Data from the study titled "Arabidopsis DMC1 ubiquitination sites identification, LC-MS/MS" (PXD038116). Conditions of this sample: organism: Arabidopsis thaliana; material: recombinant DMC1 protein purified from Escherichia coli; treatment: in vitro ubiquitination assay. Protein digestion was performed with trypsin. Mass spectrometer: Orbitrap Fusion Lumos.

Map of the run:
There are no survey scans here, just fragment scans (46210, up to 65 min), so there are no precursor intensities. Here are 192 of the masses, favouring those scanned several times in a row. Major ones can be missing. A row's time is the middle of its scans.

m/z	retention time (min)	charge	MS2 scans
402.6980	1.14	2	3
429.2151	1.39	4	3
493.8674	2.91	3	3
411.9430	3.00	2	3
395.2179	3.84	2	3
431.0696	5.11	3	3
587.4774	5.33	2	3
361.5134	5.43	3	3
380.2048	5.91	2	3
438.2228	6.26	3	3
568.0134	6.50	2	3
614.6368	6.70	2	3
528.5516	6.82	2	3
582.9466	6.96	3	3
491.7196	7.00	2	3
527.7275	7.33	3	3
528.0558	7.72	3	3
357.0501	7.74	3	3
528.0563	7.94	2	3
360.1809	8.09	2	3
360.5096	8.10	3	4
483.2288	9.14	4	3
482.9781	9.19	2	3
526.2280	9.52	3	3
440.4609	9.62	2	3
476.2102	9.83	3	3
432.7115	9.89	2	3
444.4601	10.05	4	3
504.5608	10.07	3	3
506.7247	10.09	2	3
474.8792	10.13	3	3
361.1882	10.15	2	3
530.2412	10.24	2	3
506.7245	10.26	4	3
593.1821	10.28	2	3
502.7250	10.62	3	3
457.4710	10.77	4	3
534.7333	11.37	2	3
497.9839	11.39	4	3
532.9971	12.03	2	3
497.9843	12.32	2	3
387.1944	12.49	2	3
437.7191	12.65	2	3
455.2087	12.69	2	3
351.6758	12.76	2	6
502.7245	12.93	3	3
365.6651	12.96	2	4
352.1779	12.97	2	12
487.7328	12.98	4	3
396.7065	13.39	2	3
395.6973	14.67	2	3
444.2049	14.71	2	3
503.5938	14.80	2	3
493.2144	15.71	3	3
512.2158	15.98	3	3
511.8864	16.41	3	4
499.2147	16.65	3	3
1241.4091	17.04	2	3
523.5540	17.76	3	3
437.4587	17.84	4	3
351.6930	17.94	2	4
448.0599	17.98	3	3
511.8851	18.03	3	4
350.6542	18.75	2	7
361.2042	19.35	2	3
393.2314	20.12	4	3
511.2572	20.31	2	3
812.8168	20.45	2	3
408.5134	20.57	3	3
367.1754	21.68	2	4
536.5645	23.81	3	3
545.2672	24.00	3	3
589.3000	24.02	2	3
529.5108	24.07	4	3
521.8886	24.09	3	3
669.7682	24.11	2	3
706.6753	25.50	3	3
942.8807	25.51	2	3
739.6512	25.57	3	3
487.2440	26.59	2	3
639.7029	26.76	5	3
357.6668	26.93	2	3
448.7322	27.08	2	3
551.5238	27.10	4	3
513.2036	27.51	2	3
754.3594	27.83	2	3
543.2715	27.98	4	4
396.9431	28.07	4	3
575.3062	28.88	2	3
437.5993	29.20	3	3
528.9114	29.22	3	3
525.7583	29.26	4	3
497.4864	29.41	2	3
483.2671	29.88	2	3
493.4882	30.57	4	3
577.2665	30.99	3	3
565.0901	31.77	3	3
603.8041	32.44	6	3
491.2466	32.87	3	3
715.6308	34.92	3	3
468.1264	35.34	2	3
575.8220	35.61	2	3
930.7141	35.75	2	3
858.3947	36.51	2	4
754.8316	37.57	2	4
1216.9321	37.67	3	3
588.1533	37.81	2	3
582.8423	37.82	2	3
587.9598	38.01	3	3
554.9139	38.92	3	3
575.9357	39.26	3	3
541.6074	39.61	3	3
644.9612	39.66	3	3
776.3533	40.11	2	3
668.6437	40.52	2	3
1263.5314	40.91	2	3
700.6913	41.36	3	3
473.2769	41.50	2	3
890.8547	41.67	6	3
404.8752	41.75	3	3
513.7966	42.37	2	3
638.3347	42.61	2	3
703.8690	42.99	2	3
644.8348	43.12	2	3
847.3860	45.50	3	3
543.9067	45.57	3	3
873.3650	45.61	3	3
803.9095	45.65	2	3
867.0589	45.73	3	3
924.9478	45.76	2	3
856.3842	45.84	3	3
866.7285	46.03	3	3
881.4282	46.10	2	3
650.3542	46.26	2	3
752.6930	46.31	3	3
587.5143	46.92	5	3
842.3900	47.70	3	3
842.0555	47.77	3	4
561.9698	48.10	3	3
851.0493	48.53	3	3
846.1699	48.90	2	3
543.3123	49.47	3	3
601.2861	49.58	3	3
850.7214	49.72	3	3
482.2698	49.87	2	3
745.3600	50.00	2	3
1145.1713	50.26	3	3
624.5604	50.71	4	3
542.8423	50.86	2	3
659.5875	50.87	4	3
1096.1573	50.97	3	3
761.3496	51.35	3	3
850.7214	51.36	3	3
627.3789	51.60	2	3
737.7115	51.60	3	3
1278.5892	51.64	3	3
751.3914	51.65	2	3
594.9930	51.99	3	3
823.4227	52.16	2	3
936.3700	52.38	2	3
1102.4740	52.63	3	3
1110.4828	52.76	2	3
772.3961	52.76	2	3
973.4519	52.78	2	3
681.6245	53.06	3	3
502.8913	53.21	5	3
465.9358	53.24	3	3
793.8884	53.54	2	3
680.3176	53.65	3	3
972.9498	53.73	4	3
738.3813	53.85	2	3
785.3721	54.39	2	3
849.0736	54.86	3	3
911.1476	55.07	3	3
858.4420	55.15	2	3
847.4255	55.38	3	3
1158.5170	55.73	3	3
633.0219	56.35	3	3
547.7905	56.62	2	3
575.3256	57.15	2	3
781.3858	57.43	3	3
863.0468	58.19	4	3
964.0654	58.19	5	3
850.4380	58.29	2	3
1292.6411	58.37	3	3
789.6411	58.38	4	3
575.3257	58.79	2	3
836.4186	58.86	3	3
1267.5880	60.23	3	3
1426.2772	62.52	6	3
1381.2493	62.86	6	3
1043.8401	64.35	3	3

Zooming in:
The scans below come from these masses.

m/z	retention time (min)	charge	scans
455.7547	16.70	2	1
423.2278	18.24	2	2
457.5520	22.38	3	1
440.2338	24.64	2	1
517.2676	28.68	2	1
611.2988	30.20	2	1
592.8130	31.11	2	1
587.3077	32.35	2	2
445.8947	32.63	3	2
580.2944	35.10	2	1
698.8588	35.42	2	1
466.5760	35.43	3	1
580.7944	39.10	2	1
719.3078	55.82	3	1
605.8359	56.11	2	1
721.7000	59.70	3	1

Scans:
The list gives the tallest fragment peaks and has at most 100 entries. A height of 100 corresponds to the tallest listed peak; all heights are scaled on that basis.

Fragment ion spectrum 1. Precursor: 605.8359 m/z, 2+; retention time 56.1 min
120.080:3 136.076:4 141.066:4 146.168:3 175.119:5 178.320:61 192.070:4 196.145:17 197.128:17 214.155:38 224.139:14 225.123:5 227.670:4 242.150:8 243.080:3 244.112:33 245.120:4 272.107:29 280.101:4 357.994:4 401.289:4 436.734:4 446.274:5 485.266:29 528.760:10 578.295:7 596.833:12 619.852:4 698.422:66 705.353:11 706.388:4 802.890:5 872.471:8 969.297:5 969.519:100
Hits:
1. QLPC(+71.04)PAELLR (confidence 99%)
Peak assignments:
  175.119 y1
  214.155 a2
  224.139 b2-H2O
  225.123 b2-NH3
  242.150 b2
  244.112 internal-PC(+71.04)-CO
  272.107 internal-PC(+71.04)
  401.289 y3
  436.734 y7²⁺
  485.266 y8²⁺
  596.833 parent-H2O²⁺
  698.422 y6
  872.471 y7
  969.519 y8

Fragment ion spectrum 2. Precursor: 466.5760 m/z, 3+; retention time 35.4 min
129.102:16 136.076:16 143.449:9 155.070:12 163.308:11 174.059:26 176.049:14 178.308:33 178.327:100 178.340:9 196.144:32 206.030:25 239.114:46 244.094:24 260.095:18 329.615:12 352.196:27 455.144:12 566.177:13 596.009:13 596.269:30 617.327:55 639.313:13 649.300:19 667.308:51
Hits:
1. THLEDALNENIK via the M+1 peak (confidence 90%)
Peak assignments:
  129.102 y1-H2O
  239.114 b2
  352.196 b3
  596.269 b5
  617.327 y5
  639.313 a6
  649.300 b6-H2O
  667.308 b6

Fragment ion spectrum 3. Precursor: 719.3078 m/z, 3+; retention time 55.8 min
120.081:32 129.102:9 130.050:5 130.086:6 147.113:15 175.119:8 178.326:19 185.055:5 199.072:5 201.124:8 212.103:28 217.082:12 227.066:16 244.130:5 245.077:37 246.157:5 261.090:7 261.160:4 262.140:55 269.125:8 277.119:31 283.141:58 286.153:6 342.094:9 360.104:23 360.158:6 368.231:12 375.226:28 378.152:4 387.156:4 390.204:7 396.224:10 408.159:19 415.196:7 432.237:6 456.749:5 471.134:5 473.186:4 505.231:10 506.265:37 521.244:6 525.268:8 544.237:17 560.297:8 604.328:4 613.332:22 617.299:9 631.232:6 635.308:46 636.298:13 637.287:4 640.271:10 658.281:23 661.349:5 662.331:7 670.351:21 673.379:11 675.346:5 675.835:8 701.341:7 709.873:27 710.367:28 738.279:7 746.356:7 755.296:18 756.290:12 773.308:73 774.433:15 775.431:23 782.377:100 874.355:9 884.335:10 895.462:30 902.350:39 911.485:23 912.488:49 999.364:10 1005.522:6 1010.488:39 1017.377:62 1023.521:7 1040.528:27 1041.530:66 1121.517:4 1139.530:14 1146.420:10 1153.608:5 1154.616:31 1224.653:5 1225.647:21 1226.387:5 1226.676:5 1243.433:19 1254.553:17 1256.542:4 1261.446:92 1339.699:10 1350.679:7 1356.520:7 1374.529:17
Hits:
1. EREENDEDEDLFEMIDK (confidence 99%)
Peak assignments:
  120.081 imm(F)
  129.102 y1-H2O
  130.086 y1-NH3
  147.113 y1
  217.082 internal-DE-CO
  227.066 internal-DE-H2O
  244.130 y2-H2O
  245.077 internal-DE
  261.090 internal-EM
  261.160 internal-LF
  262.140 y2
  269.125 b2-NH3
  277.119 internal-FE
  286.153 b2
  342.094 internal-DED-H2O
  360.104 internal-DED
  360.158 internal-MID
  375.226 y3
  378.152 b6-H2O²⁺
  387.156 b6²⁺
  390.204 internal-LFE
  408.159 internal-FEM
  415.196 b3
  473.186 internal-DEDL
  505.231 internal-EDLF
  506.265 y4
  521.244 internal-LFEM
  544.237 b4
  617.299 y5-H2O
  631.232 b10²⁺
  635.308 y5
  640.271 b5-H2O
  658.281 b5
  755.296 b6-H2O
  773.308 b6
  782.377 y6
  874.355 a7
  884.335 b7-H2O
  895.462 y7
  902.350 b7
  999.364 b8-H2O
  1010.488 y8
  1017.377 b8
  1121.517 y9-H2O
  1139.530 y9
  1146.420 b9
  1243.433 b10-H2O
  1254.553 y10
  1261.446 b10
  1356.520 b11-H2O
  1374.529 b11

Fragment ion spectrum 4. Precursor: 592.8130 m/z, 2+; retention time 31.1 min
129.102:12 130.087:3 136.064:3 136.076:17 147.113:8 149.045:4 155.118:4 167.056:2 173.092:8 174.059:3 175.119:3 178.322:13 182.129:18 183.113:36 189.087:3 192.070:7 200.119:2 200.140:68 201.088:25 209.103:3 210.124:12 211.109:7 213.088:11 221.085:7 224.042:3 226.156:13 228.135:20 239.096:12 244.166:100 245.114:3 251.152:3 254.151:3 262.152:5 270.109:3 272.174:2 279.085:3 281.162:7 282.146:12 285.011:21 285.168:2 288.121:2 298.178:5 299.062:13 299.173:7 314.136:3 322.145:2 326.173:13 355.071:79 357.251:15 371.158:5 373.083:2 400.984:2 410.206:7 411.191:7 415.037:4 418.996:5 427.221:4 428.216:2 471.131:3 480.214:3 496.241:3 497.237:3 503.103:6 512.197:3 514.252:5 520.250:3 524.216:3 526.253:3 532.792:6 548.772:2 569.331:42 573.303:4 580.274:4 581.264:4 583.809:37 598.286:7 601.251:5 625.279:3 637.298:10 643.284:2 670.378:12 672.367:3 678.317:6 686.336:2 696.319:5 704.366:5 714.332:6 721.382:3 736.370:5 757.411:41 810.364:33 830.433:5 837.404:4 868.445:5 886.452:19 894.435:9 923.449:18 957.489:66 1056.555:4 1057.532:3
Hits:
1. QVAESTPDIPK (confidence 99%)
Peak assignments:
  129.102 y1-H2O
  130.087 y1-NH3
  147.113 y1
  173.092 internal-AE-CO
  189.087 internal-ST
  200.140 a2
  201.088 internal-AE
  210.124 b2-H2O
  211.109 b2-NH3
  213.088 internal-PD
  226.156 y2-H2O
  228.135 b2
  244.166 y2
  270.109 internal-AES-H2O
  281.162 b3-H2O
  282.146 b3-NH3
  285.168 y5²⁺
  288.121 internal-AES
  299.173 b3
  314.136 internal-TPD
  326.173 internal-PDI
  357.251 y3
  410.206 b4-H2O
  411.191 b4-NH3
  427.221 internal-TPDI
  428.216 b4
  497.237 b5-H2O
  569.331 y5
  583.809 parent-H2O²⁺
  598.286 b6-H2O
  670.378 y6
  696.319 b7-NH3
  757.411 y7
  810.364 b8-H2O
  868.445 y8-H2O
  886.452 y8
  923.449 b9-H2O
  957.489 y9
  1056.555 y10
Apparently also in the isolation window: GAYGTVIM(+15.99)DSR, charge 2, m/z 593.28; its peaks: y1 175.119, y2 262.152, y4 524.216, y5 637.298, y6 736.370, y8 894.435

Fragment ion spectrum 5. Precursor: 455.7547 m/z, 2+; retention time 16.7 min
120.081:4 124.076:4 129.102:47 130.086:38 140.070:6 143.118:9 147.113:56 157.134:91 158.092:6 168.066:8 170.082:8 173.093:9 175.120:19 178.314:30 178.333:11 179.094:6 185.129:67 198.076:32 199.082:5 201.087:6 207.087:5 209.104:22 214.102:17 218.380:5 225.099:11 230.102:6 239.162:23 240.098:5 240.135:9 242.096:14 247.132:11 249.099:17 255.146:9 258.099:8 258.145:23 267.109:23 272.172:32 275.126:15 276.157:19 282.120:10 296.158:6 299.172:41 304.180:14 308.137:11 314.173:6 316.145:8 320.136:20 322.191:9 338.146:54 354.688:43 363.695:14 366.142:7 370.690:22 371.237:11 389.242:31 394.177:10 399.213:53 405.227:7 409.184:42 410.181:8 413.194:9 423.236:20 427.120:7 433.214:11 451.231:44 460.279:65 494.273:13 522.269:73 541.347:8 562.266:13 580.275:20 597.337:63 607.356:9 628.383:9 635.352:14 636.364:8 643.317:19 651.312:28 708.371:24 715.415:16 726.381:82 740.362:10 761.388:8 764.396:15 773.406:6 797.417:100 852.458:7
Hits:
1. LAEHALEK (confidence 99%)
Peak assignments:
  129.102 y1-H2O
  130.086 y1-NH3
  147.113 y1
  157.134 a2
  173.093 internal-AE-CO
  185.129 b2
  201.087 internal-AE
  209.104 internal-HA
  249.099 internal-EH-H2O
  258.145 y2-H2O
  267.109 internal-EH
  276.157 y2
  296.158 b3-H2O
  299.172 y5²⁺
  314.173 b3
  320.136 internal-AEH-H2O
  322.191 internal-HAL
  338.146 internal-AEH
  354.688 y6-H2O²⁺
  363.695 y6²⁺
  389.242 y3
  399.213 y7²⁺
  409.184 internal-AEHA
  423.236 a4
  451.231 b4
  460.279 y4
  494.273 a5
  522.269 b5
  597.337 y5
  607.356 a6
  635.352 b6
  708.371 y6-H2O
  726.381 y6
  764.396 b7
  797.417 y7

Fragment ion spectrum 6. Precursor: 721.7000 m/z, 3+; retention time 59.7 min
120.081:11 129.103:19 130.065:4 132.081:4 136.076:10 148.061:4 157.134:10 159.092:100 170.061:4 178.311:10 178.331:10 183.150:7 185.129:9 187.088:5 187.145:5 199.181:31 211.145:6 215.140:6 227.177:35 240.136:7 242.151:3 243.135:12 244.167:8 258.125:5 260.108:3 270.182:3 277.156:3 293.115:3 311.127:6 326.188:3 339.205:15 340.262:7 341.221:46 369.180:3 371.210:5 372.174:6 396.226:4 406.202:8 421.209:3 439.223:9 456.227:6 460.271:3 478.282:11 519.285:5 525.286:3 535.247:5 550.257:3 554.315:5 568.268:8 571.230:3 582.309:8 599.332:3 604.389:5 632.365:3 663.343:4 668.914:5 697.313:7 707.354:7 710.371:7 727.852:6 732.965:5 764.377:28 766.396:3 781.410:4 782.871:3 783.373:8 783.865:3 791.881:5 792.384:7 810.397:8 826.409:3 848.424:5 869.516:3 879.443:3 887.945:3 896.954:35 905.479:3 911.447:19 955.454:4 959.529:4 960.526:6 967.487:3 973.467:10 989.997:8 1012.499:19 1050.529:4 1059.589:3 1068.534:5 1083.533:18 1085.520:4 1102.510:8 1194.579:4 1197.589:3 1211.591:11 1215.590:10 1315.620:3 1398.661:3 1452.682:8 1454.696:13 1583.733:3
Hits:
1. IAWPLQGWQATFGGGDHPPK (confidence 99%)
Peak assignments:
  120.081 imm(F)
  129.103 y1-H2O
  157.134 a2
  159.092 imm(W)
  183.150 internal-PL-CO
  185.129 b2
  211.145 internal-PL
  242.151 internal-LQ
  244.167 y2
  258.125 internal-AW
  339.205 internal-PLQ
  341.221 y3
  371.210 b3
  372.174 internal-QGW
  396.226 internal-PLQG
  456.227 y9²⁺
  460.271 y4-H2O
  478.282 y4
  525.286 internal-WPLQ
  582.309 internal-PLQGW
  707.354 y7
  710.371 internal-PLQGWQ
  727.852 y14²⁺
  764.377 y8
  782.871 y15-H2O²⁺
  783.373 y15-NH3²⁺
  791.881 y15²⁺
  792.384 y15²⁺ 13C
  848.424 y16²⁺
  887.945 y17-H2O²⁺
  896.954 y17²⁺
  911.447 y9
  989.997 y18²⁺
  1012.499 y10
  1083.533 y11
  1211.591 y12
  1454.696 y14

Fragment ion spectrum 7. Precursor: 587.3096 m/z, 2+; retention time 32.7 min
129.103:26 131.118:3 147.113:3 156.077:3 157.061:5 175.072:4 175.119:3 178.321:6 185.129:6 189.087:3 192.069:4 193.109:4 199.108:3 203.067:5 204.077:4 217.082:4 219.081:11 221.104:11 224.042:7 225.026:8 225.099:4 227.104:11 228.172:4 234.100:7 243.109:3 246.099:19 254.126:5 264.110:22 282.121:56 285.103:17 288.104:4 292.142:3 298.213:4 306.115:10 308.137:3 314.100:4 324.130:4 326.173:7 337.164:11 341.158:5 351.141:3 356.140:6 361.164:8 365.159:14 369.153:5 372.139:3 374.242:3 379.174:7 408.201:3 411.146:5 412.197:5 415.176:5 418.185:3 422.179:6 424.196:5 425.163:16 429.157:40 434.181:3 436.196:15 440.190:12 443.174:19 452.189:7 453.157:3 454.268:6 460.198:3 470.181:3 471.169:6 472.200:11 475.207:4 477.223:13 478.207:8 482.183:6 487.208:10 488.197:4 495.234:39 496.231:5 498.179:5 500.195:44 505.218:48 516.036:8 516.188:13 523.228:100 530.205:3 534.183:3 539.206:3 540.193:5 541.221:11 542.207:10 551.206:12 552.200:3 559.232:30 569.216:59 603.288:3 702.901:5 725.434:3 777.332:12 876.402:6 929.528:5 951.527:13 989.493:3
Hits:
1. IALVC(+71.04)EGGGQR (confidence 90%)
Peak assignments:
  175.119 y1
  185.129 b2
  298.213 b3
  603.288 y6
  777.332 y7
  876.402 y8
  989.493 y9

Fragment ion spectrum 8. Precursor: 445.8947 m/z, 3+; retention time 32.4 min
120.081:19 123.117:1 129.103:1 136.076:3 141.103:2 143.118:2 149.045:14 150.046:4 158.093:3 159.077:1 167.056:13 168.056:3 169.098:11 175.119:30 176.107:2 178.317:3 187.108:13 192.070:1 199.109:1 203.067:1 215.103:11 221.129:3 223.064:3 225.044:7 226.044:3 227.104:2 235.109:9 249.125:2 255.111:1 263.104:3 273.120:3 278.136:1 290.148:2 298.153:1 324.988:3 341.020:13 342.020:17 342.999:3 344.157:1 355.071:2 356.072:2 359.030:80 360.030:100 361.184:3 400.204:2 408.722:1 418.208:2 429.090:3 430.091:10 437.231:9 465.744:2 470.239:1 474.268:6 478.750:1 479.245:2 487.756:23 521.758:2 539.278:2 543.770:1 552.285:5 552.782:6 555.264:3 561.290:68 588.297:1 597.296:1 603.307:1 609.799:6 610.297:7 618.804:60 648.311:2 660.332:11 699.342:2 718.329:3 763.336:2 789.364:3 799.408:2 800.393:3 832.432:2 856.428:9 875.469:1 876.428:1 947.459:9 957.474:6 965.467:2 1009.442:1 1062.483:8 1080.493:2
Hits:
1. VDFTGRGELADR (confidence 99%)
Peak assignments:
  120.081 imm(F)
  158.093 y1-NH3
  159.077 internal-TG
  175.119 y1
  187.108 a2
  215.103 b2
  221.129 internal-FT-CO
  235.109 internal-DF-CO
  249.125 internal-FT
  263.104 internal-DF
  273.120 y2-NH3
  290.148 y2
  361.184 y3
  400.204 y7-NH3²⁺
  408.722 y7²⁺
  437.231 y8²⁺
  474.268 y4
  478.750 y9-H2O²⁺
  479.245 b9-H2O²⁺
  487.756 y9²⁺
  552.285 y10-H2O²⁺
  552.782 y10-NH3²⁺
  561.290 y10²⁺
  603.307 y5
  609.799 y11-H2O²⁺
  610.297 y11-NH3²⁺
  618.804 y11²⁺
  660.332 y6
  799.408 y7-NH3
  856.428 y8-NH3
  957.474 b9-H2O

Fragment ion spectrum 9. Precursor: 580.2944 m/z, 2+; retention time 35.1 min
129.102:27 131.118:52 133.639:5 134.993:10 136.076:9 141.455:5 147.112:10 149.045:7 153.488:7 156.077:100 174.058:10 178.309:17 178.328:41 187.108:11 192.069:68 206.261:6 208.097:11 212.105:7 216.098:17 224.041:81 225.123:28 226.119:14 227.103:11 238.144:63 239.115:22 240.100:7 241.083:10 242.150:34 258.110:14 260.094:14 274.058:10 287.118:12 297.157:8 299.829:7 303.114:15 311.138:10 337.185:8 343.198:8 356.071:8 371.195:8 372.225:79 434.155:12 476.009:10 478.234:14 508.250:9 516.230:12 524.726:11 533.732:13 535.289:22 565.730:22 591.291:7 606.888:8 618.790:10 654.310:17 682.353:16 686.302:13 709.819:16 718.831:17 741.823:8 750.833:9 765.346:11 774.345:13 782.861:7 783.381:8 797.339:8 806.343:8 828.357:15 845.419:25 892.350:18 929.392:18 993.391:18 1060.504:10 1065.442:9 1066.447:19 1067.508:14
Hits:
1. VSQYFYPQK (confidence 99%)
Peak assignments:
  129.102 y1-H2O
  136.076 imm(Y)
  147.112 y1
  187.108 b2
  297.157 b3-H2O
  372.225 y3
  478.234 b4
  535.289 y4
  682.353 y5
  845.419 y6
  1060.504 y8

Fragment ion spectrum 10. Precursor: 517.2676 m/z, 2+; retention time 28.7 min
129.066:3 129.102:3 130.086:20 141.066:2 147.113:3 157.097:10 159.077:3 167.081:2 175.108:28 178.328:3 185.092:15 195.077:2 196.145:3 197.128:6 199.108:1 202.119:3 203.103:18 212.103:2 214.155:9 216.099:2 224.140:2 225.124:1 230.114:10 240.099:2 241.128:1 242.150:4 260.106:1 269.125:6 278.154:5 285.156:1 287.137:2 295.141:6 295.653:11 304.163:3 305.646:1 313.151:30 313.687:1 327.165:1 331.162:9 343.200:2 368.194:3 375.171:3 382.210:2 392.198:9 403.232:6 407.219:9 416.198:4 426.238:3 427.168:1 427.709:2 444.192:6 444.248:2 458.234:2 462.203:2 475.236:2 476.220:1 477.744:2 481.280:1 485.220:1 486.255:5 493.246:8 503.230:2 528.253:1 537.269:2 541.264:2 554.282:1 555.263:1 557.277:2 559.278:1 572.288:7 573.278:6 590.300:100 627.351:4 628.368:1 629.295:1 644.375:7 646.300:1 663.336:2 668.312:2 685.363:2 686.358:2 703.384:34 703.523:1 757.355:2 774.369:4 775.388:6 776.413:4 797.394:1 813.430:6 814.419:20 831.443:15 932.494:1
Hits:
1. TTQLPTNMK (confidence 90%)
Peak assignments:
  129.102 y1-H2O
  130.086 y1-NH3
  147.113 y1
  175.108 a2
  185.092 b2-H2O
  199.108 internal-PT
  202.119 internal-TQ-CO
  203.103 b2
  212.103 internal-TQ-H2O
  214.155 internal-QL-CO
  216.099 internal-TN
  230.114 internal-TQ
  242.150 internal-QL
  278.154 y2
  287.137 y5-NH3²⁺
  295.653 y5²⁺
  313.151 b3-H2O
  331.162 b3
  343.200 internal-TQL
  375.171 y3-NH3
  392.198 y3
  407.219 y7-H2O²⁺
  426.238 b4-H2O
  444.192 internal-PTNM
  444.248 b4
  458.234 y8-NH3²⁺
  475.236 y4-H2O
  476.220 y4-NH3
  493.246 y4
  572.288 y5-H2O
  573.278 y5-NH3
  590.300 y5
  686.358 y6-NH3
  703.384 y6
  813.430 y7-H2O
  814.419 y7-NH3
  831.443 y7
  932.494 y8

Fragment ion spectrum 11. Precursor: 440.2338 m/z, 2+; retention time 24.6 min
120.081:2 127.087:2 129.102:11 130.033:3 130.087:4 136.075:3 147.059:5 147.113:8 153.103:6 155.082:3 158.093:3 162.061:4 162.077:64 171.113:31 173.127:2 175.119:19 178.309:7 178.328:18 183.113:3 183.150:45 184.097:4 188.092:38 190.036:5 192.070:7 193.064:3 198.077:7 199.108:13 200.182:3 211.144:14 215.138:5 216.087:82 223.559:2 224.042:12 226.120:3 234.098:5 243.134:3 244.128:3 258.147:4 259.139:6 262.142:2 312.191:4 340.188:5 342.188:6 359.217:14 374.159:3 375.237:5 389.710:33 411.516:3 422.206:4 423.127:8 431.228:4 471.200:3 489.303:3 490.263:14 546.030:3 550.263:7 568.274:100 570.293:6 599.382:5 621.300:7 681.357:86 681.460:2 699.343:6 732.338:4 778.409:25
Hits:
1. TPIEYTR (confidence 90%)
Peak assignments:
  136.075 imm(Y)
  158.093 y1-NH3
  171.113 a2
  175.119 y1
  183.150 internal-PI-CO
  199.108 b2
  211.144 internal-PI
  215.138 internal-IE-CO
  243.134 internal-IE
  259.139 y2-NH3
  312.191 b3
  340.188 internal-PIE
  389.710 y6²⁺
  422.206 y3-NH3
  431.228 parent-H2O²⁺
  550.263 y4-H2O
  568.274 y4
  681.357 y5
  778.409 y6

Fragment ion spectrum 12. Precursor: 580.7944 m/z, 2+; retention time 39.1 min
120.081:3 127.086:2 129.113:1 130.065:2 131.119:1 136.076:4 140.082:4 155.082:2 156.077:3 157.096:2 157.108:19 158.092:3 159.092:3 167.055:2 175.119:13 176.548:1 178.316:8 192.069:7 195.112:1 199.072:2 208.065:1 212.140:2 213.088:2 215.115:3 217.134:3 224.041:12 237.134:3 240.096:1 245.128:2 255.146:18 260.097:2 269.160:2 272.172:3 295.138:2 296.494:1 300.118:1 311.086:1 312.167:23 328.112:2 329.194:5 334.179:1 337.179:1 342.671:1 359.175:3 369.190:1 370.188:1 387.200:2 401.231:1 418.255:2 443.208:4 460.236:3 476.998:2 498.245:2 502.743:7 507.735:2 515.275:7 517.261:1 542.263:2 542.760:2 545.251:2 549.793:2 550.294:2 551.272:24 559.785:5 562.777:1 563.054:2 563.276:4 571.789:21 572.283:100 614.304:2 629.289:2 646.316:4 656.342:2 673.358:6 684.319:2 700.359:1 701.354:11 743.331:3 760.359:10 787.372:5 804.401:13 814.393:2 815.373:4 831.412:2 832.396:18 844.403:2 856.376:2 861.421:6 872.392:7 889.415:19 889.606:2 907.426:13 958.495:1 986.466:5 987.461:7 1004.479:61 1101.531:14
Hits:
1. RPFNWMGPR (confidence 99%)
Peak assignments:
  120.081 imm(F)
  127.086 internal-GP-CO
  129.113 a1
  155.082 internal-GP
  157.108 y1-H2O
  158.092 y1-NH3
  159.092 imm(W)
  175.119 y1
  217.134 internal-PF-CO
  237.134 b2-NH3
  245.128 internal-PF
  255.146 y2-NH3
  272.172 y2
  312.167 y3-NH3
  329.194 y3
  342.671 b5-NH3²⁺
  359.175 internal-PFN
  401.231 b3
  443.208 y4-NH3
  460.236 y4
  498.245 b4-NH3
  502.743 y8²⁺
  515.275 b4
  545.251 internal-PFNW
  571.789 parent-H2O²⁺
  572.283 parent-NH3²⁺
  629.289 y5-NH3
  646.316 y5
  673.358 a5
  701.354 b5
  743.331 y6-NH3
  760.359 y6
  804.401 a6
  815.373 b6-NH3
  832.396 b6
  861.421 a7
  872.392 b7-NH3
  889.415 b7
  907.426 y7
  986.466 b8
  987.461 y8-NH3
  1004.479 y8

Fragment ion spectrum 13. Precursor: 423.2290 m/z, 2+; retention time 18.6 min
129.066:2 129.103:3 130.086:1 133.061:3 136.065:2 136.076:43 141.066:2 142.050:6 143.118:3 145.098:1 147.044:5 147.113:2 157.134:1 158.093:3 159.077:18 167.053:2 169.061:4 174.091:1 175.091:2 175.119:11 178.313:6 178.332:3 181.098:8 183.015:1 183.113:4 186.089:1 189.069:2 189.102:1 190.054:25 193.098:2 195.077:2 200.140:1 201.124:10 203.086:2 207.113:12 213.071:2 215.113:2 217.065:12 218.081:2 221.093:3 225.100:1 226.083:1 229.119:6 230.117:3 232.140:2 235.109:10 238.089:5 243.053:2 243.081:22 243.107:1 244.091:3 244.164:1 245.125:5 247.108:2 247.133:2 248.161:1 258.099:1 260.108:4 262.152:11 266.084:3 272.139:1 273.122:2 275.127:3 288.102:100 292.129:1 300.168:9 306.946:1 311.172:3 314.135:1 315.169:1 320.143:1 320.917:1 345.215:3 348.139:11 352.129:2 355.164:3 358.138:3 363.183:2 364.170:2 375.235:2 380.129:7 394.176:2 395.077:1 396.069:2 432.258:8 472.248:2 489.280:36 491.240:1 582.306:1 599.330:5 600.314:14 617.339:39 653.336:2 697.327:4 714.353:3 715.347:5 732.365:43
Hits:
1. IDQGGLSR (confidence 99%)
Peak assignments:
  158.093 y1-NH3
  175.119 y1
  201.124 a2
  229.119 b2
  243.107 internal-QGG
  245.125 y2-NH3
  262.152 y2
  300.168 y6-H2O²⁺
  315.169 internal-GGLS
  358.138 internal-DQGG
  375.235 y3
  432.258 y4
  472.248 y5-NH3
  489.280 y5
  599.330 y6-H2O
  600.314 y6-NH3
  617.339 y6
  714.353 y7-H2O
  732.365 y7

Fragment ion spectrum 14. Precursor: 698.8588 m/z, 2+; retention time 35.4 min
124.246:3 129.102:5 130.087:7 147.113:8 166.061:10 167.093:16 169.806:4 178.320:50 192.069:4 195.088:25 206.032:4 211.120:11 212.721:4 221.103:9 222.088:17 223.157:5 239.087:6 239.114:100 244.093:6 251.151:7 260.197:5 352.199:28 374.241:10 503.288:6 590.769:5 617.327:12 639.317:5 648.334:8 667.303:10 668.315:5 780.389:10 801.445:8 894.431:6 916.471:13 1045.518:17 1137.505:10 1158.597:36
Hits:
1. THLEDALNENIK (confidence 99%)
Peak assignments:
  129.102 y1-H2O
  130.087 y1-NH3
  147.113 y1
  211.120 a2
  221.103 b2-H2O
  223.157 internal-HL-CO
  239.114 b2
  244.093 internal-NE
  251.151 internal-HL
  260.197 y2
  352.199 b3
  374.241 y3
  503.288 y4
  617.327 y5
  648.334 y11²⁺
  667.303 b6
  780.389 b7
  801.445 y7
  894.431 b8
  916.471 y8
  1045.518 y9
  1137.505 b10
  1158.597 y10

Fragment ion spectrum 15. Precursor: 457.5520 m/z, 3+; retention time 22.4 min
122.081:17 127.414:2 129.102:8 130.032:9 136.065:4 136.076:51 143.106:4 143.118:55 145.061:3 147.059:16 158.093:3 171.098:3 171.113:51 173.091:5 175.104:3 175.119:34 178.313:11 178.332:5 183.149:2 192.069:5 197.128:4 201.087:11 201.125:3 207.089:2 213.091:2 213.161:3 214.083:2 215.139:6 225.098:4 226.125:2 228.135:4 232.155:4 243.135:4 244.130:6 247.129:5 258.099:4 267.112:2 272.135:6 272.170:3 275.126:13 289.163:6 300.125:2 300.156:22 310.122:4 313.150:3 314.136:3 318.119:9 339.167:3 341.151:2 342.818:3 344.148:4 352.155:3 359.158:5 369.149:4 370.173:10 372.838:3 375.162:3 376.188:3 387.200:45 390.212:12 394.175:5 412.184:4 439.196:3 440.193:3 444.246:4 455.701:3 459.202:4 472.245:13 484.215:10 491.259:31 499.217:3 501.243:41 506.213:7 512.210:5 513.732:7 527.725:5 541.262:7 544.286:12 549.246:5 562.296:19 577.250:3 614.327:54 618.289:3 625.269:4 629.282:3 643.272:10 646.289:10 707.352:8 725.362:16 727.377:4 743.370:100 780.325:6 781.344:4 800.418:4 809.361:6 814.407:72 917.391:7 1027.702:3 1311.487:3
Hits:
1. KDDIC(+71.04)YATTNR (confidence 99%)
Peak assignments:
  136.076 imm(Y)
  158.093 y1-NH3
  175.119 y1
  244.130 b2
  272.135 y2-NH3
  289.163 y2
  341.151 b3-H2O
  344.148 internal-DDI
  359.158 b3
  390.212 y3
  444.246 a4
  472.245 b4
  491.259 y4
  544.286 y5-H2O
  562.296 y5
  646.289 b5
  707.352 y6-H2O
  725.362 y6
  809.361 b6
Apparently also in the isolation window: VAELNPDR, charge 2, m/z 457.24; its peaks: b2 171.113, b3 300.156, y3 387.200, y4 501.243, y5 614.327, y6 743.370, y7 814.407

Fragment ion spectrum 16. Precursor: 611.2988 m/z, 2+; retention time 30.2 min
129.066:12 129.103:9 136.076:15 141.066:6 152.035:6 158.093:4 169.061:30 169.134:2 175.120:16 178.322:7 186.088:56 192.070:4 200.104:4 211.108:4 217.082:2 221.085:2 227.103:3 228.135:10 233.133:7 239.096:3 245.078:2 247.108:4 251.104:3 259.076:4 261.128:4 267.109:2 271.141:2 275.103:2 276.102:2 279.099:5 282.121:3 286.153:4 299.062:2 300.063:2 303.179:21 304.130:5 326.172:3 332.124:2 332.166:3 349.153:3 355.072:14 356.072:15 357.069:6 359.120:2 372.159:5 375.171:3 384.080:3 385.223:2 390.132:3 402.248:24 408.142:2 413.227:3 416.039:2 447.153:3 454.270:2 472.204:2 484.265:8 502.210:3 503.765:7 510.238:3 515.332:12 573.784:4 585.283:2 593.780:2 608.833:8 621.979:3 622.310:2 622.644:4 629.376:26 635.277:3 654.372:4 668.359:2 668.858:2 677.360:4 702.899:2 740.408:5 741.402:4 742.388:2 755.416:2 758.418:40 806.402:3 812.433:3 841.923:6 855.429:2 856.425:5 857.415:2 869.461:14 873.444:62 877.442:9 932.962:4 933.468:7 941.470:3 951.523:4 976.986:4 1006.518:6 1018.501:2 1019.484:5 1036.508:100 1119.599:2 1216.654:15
Hits:
1. GQYDENLVQR (confidence 99%)
Peak assignments:
  136.076 imm(Y)
  158.093 a2
  169.061 b2-NH3
  175.120 y1
  186.088 b2
  217.082 internal-DE-CO
  228.135 internal-NL
  245.078 internal-DE
  251.104 internal-YD-CO
  279.099 internal-YD
  286.153 y2-NH3
  303.179 y2
  332.124 b3-NH3
  349.153 b3
  359.120 internal-DEN
  385.223 y3-NH3
  390.132 internal-YDE-H2O
  402.248 y3
  408.142 internal-YDE
  447.153 b4-NH3
  472.204 internal-DENL
  515.332 y4
  573.784 y9-H2O²⁺
  629.376 y5
  740.408 y6-H2O
  758.418 y6
  855.429 y7-H2O
  856.425 y7-NH3
  873.444 y7
  1018.501 y8-H2O
  1019.484 y8-NH3
  1036.508 y8

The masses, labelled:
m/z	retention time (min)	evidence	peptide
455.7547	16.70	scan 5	LAEHALEK
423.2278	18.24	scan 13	IDQGGLSR
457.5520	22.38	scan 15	KDDIC(+71.04)YATTNR
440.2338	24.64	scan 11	TPIEYTR
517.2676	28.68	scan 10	TTQLPTNMK
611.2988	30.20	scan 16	GQYDENLVQR
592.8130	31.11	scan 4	QVAESTPDIPK
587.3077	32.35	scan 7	IALVC(+71.04)EGGGQR
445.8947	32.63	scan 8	VDFTGRGELADR
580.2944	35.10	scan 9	VSQYFYPQK
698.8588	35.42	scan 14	THLEDALNENIK
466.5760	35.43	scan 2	THLEDALNENIK via the M+1 peak
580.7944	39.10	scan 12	RPFNWMGPR
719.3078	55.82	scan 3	EREENDEDEDLFEMIDK
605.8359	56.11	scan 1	QLPC(+71.04)PAELLR
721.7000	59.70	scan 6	IAWPLQGWQATFGGGDHPPK